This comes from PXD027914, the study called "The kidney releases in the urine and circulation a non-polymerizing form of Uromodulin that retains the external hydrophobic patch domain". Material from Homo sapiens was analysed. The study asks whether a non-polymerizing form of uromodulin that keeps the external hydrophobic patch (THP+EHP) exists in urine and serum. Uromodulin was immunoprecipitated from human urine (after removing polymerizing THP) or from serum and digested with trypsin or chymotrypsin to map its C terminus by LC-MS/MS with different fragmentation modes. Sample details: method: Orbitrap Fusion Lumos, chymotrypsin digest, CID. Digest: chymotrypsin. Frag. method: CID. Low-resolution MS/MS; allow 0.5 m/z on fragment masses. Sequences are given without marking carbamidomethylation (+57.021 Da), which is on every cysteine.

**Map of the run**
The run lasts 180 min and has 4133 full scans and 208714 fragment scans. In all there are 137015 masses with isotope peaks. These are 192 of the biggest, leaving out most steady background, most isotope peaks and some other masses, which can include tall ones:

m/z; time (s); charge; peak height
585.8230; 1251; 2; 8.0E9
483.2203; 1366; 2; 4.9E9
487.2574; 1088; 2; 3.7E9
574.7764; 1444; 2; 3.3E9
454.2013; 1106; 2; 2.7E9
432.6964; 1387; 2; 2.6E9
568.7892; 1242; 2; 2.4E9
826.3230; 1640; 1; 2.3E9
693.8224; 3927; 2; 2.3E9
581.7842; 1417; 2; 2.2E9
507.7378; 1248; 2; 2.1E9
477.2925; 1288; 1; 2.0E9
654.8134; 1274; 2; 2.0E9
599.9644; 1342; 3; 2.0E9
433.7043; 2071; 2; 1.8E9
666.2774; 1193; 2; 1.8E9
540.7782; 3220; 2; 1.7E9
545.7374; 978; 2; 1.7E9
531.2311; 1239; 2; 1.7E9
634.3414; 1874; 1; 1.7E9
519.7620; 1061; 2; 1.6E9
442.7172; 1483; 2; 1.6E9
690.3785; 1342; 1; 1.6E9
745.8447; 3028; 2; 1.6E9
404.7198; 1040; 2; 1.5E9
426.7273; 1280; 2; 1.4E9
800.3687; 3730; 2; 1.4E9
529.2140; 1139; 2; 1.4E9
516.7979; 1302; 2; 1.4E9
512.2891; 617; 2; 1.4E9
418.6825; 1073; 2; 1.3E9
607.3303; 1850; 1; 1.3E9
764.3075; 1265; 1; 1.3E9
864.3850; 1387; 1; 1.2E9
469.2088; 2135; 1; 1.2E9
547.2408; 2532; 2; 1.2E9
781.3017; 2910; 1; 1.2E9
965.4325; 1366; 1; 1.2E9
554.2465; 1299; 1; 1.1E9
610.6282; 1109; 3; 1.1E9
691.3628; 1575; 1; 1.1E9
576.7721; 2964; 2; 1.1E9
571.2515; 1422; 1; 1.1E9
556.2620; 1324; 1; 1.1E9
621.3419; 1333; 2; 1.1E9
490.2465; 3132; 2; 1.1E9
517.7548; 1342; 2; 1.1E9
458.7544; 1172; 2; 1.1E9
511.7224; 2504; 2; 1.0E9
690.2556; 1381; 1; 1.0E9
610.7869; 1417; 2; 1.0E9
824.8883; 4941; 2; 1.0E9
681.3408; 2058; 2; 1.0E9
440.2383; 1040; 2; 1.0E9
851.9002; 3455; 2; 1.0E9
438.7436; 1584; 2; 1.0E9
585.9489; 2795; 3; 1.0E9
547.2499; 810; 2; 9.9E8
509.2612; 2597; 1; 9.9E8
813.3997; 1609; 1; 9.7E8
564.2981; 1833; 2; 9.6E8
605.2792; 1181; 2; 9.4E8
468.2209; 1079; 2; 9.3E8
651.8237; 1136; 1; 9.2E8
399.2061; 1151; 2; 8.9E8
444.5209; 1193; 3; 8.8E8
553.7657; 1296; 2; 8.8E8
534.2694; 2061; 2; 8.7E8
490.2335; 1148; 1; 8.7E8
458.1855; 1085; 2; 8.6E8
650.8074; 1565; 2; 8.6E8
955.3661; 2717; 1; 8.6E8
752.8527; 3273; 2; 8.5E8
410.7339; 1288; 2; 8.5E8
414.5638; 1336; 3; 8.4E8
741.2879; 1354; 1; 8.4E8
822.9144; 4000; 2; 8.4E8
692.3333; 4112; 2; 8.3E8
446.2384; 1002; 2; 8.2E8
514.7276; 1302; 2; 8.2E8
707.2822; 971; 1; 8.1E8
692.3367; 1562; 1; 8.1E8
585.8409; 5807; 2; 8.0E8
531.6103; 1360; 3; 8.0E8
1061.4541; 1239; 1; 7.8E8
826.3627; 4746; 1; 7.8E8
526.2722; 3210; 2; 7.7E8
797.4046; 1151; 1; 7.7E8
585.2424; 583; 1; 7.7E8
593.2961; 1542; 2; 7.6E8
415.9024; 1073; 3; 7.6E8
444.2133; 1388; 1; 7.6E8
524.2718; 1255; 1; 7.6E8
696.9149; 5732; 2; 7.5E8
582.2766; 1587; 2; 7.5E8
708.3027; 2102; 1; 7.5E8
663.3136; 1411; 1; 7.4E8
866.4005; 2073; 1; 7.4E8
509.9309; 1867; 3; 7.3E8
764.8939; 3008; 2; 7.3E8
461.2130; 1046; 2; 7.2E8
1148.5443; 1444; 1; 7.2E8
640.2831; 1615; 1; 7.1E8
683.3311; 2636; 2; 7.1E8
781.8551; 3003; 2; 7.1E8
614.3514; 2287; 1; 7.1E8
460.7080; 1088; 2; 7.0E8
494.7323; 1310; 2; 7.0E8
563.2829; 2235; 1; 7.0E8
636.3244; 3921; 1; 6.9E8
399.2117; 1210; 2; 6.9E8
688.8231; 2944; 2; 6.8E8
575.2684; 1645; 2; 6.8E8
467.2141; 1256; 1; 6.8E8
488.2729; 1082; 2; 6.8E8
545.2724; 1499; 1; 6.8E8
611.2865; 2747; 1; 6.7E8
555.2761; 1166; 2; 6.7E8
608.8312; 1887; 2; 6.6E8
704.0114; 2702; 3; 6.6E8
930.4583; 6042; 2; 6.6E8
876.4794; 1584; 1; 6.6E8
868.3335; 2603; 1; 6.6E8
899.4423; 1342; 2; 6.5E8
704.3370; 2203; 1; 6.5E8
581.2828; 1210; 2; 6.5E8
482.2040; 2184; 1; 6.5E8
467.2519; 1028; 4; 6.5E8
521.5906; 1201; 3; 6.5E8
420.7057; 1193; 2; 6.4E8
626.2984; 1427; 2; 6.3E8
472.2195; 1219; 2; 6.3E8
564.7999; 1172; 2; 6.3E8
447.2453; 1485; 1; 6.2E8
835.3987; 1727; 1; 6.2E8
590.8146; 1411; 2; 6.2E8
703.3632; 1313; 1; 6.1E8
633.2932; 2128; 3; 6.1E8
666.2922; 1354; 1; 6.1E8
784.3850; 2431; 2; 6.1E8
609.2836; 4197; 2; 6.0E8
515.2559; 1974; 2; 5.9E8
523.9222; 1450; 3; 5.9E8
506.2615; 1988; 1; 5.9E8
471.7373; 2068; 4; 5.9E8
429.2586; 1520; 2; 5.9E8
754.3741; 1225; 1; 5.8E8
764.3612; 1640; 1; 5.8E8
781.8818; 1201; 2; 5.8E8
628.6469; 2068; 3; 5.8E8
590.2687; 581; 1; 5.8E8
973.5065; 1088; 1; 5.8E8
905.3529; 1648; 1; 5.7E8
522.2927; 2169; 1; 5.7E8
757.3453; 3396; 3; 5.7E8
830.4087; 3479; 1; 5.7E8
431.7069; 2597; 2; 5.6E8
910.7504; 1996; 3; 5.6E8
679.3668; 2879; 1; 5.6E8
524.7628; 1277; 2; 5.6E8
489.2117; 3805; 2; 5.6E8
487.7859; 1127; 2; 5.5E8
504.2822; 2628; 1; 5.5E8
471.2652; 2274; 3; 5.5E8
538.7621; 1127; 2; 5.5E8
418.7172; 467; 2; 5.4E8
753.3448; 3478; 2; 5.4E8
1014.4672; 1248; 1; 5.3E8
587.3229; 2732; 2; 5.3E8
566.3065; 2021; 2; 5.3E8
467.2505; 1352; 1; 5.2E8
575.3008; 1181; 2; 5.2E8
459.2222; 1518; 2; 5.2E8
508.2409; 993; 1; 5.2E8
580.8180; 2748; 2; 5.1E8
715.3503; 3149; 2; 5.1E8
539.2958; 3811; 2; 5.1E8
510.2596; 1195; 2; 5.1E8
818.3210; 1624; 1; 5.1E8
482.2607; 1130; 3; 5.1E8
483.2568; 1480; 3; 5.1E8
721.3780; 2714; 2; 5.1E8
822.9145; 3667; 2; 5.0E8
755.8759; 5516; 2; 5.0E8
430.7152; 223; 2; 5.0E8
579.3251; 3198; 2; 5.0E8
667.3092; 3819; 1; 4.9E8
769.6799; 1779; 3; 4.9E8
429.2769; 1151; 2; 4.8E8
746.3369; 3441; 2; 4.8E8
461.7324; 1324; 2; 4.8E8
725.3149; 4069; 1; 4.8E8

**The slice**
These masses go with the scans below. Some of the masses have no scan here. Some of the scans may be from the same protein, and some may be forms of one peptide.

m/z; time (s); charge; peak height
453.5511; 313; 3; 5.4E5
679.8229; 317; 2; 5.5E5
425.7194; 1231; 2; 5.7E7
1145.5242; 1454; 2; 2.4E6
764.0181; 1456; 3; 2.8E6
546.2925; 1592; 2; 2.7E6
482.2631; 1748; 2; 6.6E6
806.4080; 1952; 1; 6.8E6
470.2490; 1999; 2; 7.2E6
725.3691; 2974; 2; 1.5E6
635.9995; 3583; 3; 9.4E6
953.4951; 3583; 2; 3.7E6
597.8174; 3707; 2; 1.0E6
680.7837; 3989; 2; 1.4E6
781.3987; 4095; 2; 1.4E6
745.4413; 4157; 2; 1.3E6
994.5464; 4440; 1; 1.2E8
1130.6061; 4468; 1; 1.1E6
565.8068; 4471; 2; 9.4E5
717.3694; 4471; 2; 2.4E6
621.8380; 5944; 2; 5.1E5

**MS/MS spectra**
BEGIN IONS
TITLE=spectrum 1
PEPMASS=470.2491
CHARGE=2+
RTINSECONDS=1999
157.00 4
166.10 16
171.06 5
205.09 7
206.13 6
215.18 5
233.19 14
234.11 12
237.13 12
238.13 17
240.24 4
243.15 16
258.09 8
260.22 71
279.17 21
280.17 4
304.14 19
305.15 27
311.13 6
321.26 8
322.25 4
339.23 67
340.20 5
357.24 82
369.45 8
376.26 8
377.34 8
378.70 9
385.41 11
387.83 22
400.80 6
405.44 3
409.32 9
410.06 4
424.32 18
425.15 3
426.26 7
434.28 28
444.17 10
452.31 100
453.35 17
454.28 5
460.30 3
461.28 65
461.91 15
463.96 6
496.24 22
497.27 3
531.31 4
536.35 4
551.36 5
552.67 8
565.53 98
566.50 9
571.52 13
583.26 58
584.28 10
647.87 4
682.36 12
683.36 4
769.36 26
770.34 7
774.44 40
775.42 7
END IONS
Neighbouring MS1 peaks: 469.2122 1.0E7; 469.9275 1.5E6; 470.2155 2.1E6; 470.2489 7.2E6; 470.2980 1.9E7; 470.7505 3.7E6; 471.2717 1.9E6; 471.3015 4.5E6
Peak assignments:
166.10,y1 +F
409.32,y3 +SR
496.24,y4 +S
583.26,y5 +S
682.36,y6 +V
769.36,y7 +S
385.41,y7(2+)
171.06,b2 +GL
258.09,b3 +S
357.24,b4 +V
444.17,b5 +S
531.31,b6 +S
774.44,b8 +SR
387.83,b8(2+)
304.14,y2-H2O
305.15,y2-NH3
339.23,b4-H2O
426.26,b5-H2O
461.28,precursor-H2O(2+)
497.27,y4 13C
584.28,y5 13C
683.36,y6 13C
770.34,y7 13C
775.42,b8 13C
Top hit: GLSVSSSRF
Reliability: 98%

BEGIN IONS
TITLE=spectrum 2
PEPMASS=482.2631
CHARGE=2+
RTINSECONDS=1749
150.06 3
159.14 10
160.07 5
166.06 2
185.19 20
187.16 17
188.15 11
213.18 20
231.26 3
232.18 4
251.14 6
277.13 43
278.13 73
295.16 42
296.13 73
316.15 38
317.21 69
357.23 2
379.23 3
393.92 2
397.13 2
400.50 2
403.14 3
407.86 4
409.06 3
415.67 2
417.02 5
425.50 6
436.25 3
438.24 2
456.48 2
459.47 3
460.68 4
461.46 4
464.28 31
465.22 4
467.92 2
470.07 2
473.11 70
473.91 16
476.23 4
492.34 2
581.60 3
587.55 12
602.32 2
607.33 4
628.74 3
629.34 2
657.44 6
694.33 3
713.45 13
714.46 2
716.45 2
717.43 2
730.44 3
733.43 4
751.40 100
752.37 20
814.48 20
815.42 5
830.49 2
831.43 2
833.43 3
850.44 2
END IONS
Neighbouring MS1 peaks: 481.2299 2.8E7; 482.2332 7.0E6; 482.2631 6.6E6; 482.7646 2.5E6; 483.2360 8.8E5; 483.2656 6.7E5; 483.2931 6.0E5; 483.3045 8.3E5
Peak assignments:
150.06,y1 +M
251.14,y2 +T
607.33,y5 +EKV
694.33,y6 +S
751.40,y7 +G
850.44,y8 +V
213.18,b2 +LV
357.23,b4 +GS
713.45,b7 +EKV
814.48,b8 +T
733.43,y7-H2O
833.43,y8-NH3
185.19,a2
473.11,precursor-H2O(2+)
714.46,b7 13C
752.37,y7 13C
815.42,b8 13C
Top hit: LVGSEKVTM
Reliability: 99%

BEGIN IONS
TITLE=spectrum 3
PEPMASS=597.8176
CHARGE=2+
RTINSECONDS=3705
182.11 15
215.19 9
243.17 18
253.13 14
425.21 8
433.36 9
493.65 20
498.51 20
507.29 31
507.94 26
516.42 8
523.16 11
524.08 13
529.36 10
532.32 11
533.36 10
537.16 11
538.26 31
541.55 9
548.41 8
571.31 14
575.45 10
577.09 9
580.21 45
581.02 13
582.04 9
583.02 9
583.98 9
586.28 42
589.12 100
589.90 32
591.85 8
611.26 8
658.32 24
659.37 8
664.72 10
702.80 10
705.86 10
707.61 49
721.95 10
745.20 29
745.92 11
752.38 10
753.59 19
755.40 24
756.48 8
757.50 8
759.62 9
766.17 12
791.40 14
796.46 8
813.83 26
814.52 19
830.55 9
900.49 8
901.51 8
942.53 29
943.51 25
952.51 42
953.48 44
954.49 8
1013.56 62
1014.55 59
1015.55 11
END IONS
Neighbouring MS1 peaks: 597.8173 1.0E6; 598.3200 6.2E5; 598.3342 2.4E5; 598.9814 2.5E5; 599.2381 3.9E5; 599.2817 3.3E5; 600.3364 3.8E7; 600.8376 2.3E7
Peak assignments:
182.11,y1 +Y
253.13,y2 +A
752.38,y6
433.36,y7(2+) +L
952.51,y8 +S
243.17,b2 +IE
571.31,b5 +SLK
942.53,b8 +EEL
1013.56,b9 +A
507.29,b9(2+)
425.21,b4-H2O
215.19,a2
589.12,precursor-H2O(2+)
Top hit: IESLKEELAY
Reliability: 99%

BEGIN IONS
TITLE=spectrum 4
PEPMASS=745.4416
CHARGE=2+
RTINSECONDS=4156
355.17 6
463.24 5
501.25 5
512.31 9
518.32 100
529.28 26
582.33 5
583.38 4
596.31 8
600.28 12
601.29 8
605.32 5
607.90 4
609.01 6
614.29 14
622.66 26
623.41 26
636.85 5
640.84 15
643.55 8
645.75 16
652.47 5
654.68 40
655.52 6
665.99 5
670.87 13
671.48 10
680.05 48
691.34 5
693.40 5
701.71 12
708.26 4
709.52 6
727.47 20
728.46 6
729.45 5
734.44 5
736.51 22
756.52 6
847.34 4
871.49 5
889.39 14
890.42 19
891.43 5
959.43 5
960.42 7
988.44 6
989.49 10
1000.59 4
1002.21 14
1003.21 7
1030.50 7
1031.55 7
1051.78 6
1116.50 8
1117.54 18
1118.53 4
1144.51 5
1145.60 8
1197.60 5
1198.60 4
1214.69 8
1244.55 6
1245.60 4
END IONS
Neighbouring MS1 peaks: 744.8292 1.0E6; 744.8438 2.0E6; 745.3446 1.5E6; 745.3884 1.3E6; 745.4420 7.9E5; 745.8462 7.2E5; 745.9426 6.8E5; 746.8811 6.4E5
Peak assignments:
643.55,y5
756.52,y6 +L
871.49,y7 +D
1000.59,y8 +E
1214.69,y10 +TI
607.90,y10(2+)
734.44,b6
847.34,b7 +L
1117.54,b9 +RN
680.05,b11(2+) +KI
355.17,y3-H2O
1197.60,y10-NH3
736.51,precursor-H2O(2+)
1118.53,b9 13C
1198.60,y10-NH3 13C
Top hit: FKTIEDLRNKII
Reliability: 50%
Runners-up: FKTIEDLRNKIL (50%)
Leucine and isoleucine cannot be told apart here.

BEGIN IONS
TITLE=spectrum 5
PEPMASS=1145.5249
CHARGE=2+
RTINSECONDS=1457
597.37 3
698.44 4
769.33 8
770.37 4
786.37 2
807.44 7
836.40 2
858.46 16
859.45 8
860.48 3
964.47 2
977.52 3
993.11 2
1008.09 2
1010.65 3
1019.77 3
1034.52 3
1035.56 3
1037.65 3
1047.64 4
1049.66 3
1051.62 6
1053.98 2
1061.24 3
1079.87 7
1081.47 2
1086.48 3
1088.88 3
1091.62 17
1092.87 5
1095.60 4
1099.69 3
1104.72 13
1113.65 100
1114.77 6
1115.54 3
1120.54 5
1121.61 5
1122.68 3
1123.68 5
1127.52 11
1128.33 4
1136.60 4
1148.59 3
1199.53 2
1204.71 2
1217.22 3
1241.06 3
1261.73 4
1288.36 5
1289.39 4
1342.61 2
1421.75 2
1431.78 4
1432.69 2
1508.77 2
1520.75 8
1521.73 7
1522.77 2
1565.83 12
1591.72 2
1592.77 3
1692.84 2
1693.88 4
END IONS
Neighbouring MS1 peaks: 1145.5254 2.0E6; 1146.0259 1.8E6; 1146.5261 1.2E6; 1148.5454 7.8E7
Peak assignments:
807.44,y9
977.52,y11 +GI
1034.52,y12 +G
1091.62,y13 +G
1204.71,y14 +I
1261.73,y15 +G
1421.75,y16 +C
1508.77,y17 +S
1565.83,y18 +G
1693.88,y19 +K
964.47,y21(2+) +SM(ox)
1008.09,y22(2+) +S
1051.62,y23(2+) +S
597.37,b6
1086.48,b11
1199.53,b12 +I
1342.61,a15
1136.60,precursor-H2O(2+)
Top hit: TSSSSM(ox)KGSCGIGGGIGGGSSRISS
Reliability: 99%

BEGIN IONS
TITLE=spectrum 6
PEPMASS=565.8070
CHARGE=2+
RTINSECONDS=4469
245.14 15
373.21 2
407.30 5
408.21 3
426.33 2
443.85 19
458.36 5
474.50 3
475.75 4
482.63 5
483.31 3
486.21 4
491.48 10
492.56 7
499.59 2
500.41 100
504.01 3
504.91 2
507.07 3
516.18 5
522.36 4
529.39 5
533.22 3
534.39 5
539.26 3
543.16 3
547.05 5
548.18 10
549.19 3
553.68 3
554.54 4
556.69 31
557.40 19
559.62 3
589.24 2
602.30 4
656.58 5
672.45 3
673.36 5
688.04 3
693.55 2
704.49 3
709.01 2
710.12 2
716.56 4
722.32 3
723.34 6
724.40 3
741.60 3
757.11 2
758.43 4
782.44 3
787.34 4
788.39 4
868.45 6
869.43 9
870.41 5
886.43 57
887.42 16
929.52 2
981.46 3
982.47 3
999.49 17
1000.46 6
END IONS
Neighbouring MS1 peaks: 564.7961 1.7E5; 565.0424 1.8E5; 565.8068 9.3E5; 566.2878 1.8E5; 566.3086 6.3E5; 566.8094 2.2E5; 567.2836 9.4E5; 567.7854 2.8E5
Peak assignments:
245.14,y2 +LL
458.36,y4 +NV
529.39,y5 +A
758.43,y7 +DN
373.21,b4
602.30,b6 +DN
673.36,b7 +A
787.34,b8 +N
886.43,b9 +V
999.49,b10 +L
868.45,b9-H2O
869.43,b9-NH3
981.46,b10-H2O
982.47,b10-NH3
556.69,precursor-H2O(2+)
870.41,b9-NH3 13C
887.42,b9 13C
1000.46,b10 13C
Top hit: TATVDNANVLL
Reliability: 99%

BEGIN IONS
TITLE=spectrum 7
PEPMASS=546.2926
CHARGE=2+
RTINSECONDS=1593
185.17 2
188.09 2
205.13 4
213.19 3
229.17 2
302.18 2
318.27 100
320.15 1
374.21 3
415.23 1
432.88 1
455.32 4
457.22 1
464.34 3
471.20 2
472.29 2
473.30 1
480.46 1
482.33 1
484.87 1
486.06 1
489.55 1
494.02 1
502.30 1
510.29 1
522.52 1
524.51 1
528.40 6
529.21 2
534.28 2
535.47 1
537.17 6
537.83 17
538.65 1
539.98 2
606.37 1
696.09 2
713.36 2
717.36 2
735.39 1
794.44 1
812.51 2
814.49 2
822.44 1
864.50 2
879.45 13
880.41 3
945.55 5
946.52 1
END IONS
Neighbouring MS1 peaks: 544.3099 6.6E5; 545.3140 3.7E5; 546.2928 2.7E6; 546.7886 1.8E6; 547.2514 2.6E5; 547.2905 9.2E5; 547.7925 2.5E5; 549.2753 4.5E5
Peak assignments:
879.45,y8
213.19,b2 +LV
945.55,b9
537.17,precursor-H2O(2+)
880.41,y8 13C
946.52,b9 13C
Top hit: LVGSEKVTMQ
Reliability: 99%

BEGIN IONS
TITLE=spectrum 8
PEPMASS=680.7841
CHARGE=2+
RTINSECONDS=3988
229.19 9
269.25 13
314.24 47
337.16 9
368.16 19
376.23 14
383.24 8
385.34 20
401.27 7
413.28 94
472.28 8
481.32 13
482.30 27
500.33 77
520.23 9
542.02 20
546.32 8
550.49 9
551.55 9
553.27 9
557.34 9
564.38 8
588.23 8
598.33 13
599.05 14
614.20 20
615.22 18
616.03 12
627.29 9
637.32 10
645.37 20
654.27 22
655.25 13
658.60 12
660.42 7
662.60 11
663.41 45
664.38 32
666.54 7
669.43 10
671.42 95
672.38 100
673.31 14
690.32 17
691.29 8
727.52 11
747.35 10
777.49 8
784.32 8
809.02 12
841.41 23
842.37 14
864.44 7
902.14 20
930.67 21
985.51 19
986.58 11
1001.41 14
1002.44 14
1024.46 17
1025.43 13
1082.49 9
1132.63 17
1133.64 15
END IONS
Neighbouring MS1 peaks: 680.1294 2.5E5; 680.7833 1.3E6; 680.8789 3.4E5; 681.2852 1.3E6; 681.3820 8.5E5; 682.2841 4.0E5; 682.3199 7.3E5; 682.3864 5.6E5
Peak assignments:
337.16,y4
500.33,y5 +Y
557.34,y6 +G
614.20,y7 +G
671.42,y8 +G
784.32,y9 +L
841.41,y10 +G
1001.41,y11 +C
520.23,b6
690.32,b8 +GL
747.35,b9 +G
1024.46,b12 +GGY
482.30,y5-H2O
691.29,b8 13C
842.37,y10 13C
1025.43,b12 13C
Top hit: SSGGACGLGGGYGGGF
Reliability: 99%

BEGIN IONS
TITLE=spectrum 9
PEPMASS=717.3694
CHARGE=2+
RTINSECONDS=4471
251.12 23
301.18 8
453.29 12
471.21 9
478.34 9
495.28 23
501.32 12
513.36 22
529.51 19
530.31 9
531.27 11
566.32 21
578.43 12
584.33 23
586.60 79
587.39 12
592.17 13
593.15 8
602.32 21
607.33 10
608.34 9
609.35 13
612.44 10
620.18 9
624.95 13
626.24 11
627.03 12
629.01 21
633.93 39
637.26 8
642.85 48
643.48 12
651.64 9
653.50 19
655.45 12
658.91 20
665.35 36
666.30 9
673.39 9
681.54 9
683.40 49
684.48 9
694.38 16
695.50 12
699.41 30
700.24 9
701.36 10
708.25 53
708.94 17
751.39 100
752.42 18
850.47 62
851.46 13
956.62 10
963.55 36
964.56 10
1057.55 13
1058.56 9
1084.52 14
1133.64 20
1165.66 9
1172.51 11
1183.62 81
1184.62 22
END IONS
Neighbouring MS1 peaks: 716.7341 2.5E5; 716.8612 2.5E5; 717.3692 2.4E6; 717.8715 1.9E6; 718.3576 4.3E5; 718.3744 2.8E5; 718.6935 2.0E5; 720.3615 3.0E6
Against scan 2, the neutral mass is about 470.21 Da heavier. The peaks in common include that scan's y2, y5, y6, y7 and y8. Shifted by that mass: scan 2's b2 to 683.40 (b8 here), b7 to 1183.62 (b13 here).
Peak assignments:
251.12,y2 +TM
478.34,y4 +KV
607.33,y5 +E
694.38,y6 +S
751.39,y7 +G
850.47,y8 +V
963.55,y9 +L
1133.64,y11 +GL
624.95,y12(2+) +D
653.50,y13(2+) +G
301.18,b4
471.21,b6 +GL
584.33,b7 +L
683.40,b8 +V
956.62,b11 +GSE
1084.52,b12 +K
1183.62,b13 +V
642.85,b14(2+) +T
453.29,b6-H2O
566.32,b7-H2O
665.35,b8-H2O
1165.66,b13-H2O
708.25,precursor-H2O(2+)
666.30,b8-H2O 13C
684.48,b8 13C
752.42,y7 13C
851.46,y8 13C
964.56,y9 13C
1184.62,b13 13C
Top hit: AGGDGLLVGSEKVTM
Reliability: 99%

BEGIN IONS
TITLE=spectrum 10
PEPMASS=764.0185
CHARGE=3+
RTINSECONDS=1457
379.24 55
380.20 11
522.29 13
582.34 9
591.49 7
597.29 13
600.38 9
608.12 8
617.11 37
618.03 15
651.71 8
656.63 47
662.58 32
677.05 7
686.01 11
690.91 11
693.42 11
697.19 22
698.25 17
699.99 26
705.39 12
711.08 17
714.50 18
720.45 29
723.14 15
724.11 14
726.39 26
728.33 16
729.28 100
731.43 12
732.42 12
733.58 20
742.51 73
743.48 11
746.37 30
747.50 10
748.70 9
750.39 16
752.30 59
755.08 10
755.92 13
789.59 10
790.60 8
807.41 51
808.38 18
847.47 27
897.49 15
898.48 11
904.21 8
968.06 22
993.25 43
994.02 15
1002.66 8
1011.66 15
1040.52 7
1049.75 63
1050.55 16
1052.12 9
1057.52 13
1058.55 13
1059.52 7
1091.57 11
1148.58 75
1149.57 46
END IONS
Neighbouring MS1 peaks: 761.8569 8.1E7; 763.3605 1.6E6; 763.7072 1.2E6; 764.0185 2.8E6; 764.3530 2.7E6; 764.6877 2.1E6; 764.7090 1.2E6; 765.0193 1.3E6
The same neutral mass as scan 5, in a different charge state and at about the same time. Recurring here: that scan's b6, y9 and y13.
Peak assignments:
693.42,y7
750.39,y8 +G
807.41,y9 +G
1091.57,y13
755.08,y17(2+)
847.47,y19(2+) +KG
597.29,b6
600.38,b12(2+)
686.01,b15(2+) +GGG
742.51,b16(2+) +I
993.25,b22(2+)
662.58,b22(3+)
1049.75,b23(2+) +I
729.28,b24(3+) +S
732.42,y8-H2O
591.49,b12-H2O(2+)
677.05,b15-H2O(2+)
1040.52,b23-H2O(2+)
808.38,y9 13C
Top hit: TSSSSM(ox)KGSCGIGGGIGGGSSRISS
Reliability: 90%

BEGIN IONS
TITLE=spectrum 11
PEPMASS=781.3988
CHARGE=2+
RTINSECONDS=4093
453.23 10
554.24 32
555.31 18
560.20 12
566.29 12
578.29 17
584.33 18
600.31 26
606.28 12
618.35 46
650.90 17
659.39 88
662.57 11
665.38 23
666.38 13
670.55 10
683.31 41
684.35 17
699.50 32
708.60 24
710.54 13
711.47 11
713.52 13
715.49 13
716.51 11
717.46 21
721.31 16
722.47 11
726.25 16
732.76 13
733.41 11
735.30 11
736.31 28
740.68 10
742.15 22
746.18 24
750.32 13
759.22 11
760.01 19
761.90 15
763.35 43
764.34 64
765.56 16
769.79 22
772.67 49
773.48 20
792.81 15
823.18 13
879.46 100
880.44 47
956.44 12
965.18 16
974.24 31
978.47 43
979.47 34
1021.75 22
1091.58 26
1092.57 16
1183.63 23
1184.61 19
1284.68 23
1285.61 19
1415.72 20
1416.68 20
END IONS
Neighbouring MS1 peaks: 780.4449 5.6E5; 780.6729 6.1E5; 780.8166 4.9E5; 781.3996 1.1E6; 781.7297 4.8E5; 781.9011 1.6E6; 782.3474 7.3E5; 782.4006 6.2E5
Against scan 9, this peptide measures about 128.06 Da heavier. Shared peaks include scan 9's b7, b8, b11 and b13. Moved by the same mass: that scan's y4 to 606.28 (y5 here), y5 to 735.30 (y6 here), y7 to 879.46 (y8 here), y8 to 978.47 (y9 here), y9 to 1091.58 (y10 here).
Peak assignments:
606.28,y5
735.30,y6 +E
879.46,y8 +GS
978.47,y9 +V
1091.58,y10 +L
746.18,y15(2+)
584.33,b7
683.31,b8 +V
956.44,b11 +GSE
1183.63,b13 +KV
1284.68,b14 +T
1415.72,b15 +M
453.23,b6-H2O
566.29,b7-H2O
665.38,b8-H2O
772.67,precursor-H2O(2+)
666.38,b8-H2O 13C
684.35,b8 13C
880.44,y8 13C
979.47,y9 13C
1092.57,y10 13C
1184.61,b13 13C
1285.61,b14 13C
Top hit: AGGDGLLVGSEKVTMQ
Reliability: 99%

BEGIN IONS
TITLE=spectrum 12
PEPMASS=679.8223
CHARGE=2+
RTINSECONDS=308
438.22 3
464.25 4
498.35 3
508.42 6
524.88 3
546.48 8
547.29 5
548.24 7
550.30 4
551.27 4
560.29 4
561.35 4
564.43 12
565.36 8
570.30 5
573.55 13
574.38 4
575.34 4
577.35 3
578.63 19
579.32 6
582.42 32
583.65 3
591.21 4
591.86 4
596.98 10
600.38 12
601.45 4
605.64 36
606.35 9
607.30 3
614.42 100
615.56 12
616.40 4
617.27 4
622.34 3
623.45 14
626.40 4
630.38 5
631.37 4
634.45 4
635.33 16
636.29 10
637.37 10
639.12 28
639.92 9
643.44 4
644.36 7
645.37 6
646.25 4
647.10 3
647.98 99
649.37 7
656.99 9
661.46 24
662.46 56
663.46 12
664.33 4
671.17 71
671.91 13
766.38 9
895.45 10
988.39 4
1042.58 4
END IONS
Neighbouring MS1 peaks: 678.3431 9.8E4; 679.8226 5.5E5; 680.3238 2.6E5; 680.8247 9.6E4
Peak assignments:
464.25,y4
988.39,y8
508.42,b4
766.38,b6 +EE
895.45,b7 +E
1042.58,b8 +M(ox)
614.42,b10(2+) +NA
575.34,y5-H2O
671.17,precursor-H2O(2+)
Top hit: KKNHEEEM(ox)NAL
Reliability: 99%

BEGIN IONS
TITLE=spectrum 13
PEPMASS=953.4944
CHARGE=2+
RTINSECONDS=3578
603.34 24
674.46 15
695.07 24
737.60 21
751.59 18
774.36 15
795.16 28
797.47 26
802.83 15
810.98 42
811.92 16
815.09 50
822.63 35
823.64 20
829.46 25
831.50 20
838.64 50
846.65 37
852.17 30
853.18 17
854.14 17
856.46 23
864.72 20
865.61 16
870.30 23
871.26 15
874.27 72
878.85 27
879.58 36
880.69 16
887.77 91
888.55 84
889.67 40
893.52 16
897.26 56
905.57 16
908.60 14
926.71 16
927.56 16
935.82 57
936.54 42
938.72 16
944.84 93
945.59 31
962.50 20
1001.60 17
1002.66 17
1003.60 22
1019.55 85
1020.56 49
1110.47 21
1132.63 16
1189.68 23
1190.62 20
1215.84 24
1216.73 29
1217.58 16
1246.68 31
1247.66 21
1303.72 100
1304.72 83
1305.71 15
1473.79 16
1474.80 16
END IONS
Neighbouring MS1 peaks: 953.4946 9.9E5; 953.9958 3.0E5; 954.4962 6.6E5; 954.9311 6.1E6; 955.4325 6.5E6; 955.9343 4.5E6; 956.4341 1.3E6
Peak assignments:
674.46,y6
905.57,y9 +GSS
962.50,y10 +G
1019.55,y11 +G
1132.63,y12 +I
1189.68,y13 +G
1246.68,y14 +G
1303.72,y15 +G
1473.79,y17 +GI
737.60,y17(2+)
603.34,b6
774.36,b9 +GGG
751.59,b17(2+)
838.64,b19(2+) +SS
831.50,y8-NH3
1001.60,b12 or y11-H2O
944.84,precursor-H2O(2+)
1020.56,y11 13C
1190.62,y13 13C
1247.66,y14 13C
1304.72,y15 13C
1474.80,y17 13C
Top hit: KGSCGIGGGIGGGSSRISSVL
Reliability: 99%

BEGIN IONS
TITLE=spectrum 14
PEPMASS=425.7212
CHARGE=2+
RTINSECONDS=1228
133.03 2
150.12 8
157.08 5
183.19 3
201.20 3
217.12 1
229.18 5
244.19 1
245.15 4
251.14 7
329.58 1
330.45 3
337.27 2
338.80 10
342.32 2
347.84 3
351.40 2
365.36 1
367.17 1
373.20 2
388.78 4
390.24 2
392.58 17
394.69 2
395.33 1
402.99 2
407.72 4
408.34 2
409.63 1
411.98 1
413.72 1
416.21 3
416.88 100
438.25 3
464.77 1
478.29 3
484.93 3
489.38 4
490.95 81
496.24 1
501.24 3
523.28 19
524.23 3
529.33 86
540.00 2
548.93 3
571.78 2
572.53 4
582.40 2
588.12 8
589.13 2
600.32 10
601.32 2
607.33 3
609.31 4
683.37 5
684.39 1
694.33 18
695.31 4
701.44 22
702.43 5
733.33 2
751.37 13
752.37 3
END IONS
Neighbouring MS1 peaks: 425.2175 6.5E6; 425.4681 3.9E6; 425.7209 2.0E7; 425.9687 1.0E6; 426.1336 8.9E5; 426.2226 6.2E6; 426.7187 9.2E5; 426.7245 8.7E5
Against scan 2, this peptide measures about 113.08 Da lighter. Recurring here: that scan's y1, y2, y5, y6 and y7. Moved by the same mass: that scan's b7 to 600.32 (b6 here), b8 to 701.44 (b7 here).
Peak assignments:
150.12,y1 +M
251.14,y2 +T
478.29,y4 +KV
607.33,y5 +E
694.33,y6 +S
751.37,y7 +G
157.08,b2 +VG
373.20,b4 +SE
501.24,b5 +K
600.32,b6 +V
701.44,b7 +T
338.80,y6-H2O(2+)
733.33,y7-H2O
683.37,b7-H2O
416.88,precursor-H2O(2+)
601.32,b6 13C
695.31,y6 13C
702.43,b7 13C
752.37,y7 13C
Top hit: VGSEKVTM
Reliability: 99%

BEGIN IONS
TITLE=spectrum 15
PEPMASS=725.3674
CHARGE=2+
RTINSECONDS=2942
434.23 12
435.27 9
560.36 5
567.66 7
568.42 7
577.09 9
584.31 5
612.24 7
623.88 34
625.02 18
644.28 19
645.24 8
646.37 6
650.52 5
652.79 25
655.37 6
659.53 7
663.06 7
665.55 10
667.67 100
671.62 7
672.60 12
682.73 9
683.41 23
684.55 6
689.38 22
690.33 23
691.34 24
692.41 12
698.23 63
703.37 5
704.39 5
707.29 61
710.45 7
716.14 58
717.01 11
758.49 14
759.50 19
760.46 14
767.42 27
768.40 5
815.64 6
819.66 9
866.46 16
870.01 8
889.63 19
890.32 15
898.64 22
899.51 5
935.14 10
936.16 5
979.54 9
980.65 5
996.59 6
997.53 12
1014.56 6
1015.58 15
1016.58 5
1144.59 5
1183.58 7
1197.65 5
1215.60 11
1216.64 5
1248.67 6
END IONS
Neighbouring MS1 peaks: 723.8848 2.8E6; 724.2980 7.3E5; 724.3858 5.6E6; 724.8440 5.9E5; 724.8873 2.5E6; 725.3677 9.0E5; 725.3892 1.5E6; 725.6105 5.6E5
Against scan 9, the neutral mass is about 16.00 Da heavier. The peaks in common include that scan's b7, b8 and b13. Shifted by that mass: that scan's y6 to 710.45, y7 to 767.42, y8 to 866.46, y9 to 979.54.
Peak assignments:
710.45,y6
767.42,y7 +G
866.46,y8 +V
979.54,y9 +L
584.31,b7
683.41,b8 +V
1183.58,b13
623.88,y12-H2O(2+)
655.37,a8
716.14,precursor-H2O(2+)
684.55,b8 13C
768.40,y7 13C
980.65,y9 13C
Top hit: AGGDGLLVGSEKVTM(ox)
Reliability: 75%

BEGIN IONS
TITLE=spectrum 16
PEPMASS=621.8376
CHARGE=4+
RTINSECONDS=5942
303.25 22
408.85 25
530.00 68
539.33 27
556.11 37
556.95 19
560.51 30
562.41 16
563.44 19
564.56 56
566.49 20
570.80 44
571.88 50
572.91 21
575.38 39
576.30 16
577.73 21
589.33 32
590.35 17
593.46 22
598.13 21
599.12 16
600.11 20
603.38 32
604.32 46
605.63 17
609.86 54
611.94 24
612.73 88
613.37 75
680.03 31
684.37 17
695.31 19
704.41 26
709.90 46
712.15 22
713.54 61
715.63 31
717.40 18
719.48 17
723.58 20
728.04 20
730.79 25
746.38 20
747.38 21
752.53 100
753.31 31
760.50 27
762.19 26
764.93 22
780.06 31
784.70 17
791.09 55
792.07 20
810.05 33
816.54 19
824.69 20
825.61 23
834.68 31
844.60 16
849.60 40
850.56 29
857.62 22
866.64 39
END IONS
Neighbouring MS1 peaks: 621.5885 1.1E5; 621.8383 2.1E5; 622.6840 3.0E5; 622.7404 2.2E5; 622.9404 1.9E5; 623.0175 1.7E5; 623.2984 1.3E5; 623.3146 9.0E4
Peak assignments:
589.33,y4
717.40,y5 +K
816.54,y6 +V
680.03,y11(2+)
715.63,y12(2+) +A
780.06,y13(2+) +E
844.60,y14(2+) +E
709.90,y18(3+)
752.53,y19(3+) +K
791.09,y20(3+) +D
713.54,b13(2+)
834.68,b15(2+) +LE
563.44,b10(2+) or y14(3+)
590.35,y4 13C
Top hit: LDKVRALEEANADLEVKIRDW as its M+1 isotope
Reliability: 99%

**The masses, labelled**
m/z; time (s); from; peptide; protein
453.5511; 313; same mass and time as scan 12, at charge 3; KKNHEEEM(ox)NAL; KRT14 (or a close relative), a contaminant
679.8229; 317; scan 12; KKNHEEEM(ox)NAL; KRT14 (or a close relative), a contaminant
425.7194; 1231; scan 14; VGSEKVTM; KRT14 (or a close relative), a contaminant
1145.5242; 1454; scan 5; TSSSSM(ox)KGSCGIGGGIGGGSSRISS; KRT14 (or a close relative), a contaminant
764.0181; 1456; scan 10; TSSSSM(ox)KGSCGIGGGIGGGSSRISS; KRT14 (or a close relative), a contaminant
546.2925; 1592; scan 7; LVGSEKVTMQ; KRT14 (or a close relative), a contaminant
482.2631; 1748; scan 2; LVGSEKVTM; KRT14 (or a close relative), a contaminant
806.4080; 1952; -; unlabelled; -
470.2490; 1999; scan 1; GLSVSSSRF; KRT14 (or a close relative), a contaminant
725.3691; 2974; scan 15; AGGDGLLVGSEKVTM(ox) (uncertain); KRT14 (or a close relative), a contaminant, if the peptide is right
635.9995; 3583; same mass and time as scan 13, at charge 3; KGSCGIGGGIGGGSSRISSVL; KRT14 (or a close relative), a contaminant
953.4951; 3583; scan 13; KGSCGIGGGIGGGSSRISSVL; KRT14 (or a close relative), a contaminant
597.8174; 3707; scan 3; IESLKEELAY; KRT14 (or a close relative), a contaminant
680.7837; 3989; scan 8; SSGGACGLGGGYGGGF; KRT14 (or a close relative), a contaminant
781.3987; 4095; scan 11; AGGDGLLVGSEKVTMQ; KRT14 (or a close relative), a contaminant
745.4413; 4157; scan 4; FKTIEDLRNKII (I or L uncertain); KRT14 (or a close relative), a contaminant
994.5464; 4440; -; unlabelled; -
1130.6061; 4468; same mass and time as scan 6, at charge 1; TATVDNANVLL; KRT14 (or a close relative), a contaminant
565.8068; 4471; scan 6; TATVDNANVLL; KRT14 (or a close relative), a contaminant
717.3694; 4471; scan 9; AGGDGLLVGSEKVTM; KRT14 (or a close relative), a contaminant
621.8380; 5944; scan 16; LDKVRALEEANADLEVKIRDW as its M+1 isotope; KRT14 (or a close relative), a contaminant

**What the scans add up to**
- Scans 1, 2, 3, 4, 5, 6, 7, 8, 9, 10, 11, 12, 13, 14 and 16: 14 peptides of Keratin, type I cytoskeletal 14 (KRT14, P02533), a common contaminant. These scans cover residues 9-35, 49-73, 105-120, 130-150, 166-188, 239-248 and 250-260 of its 472 residues. 11 of the peptides could also come from a close relative. Scan 15 may belong here too.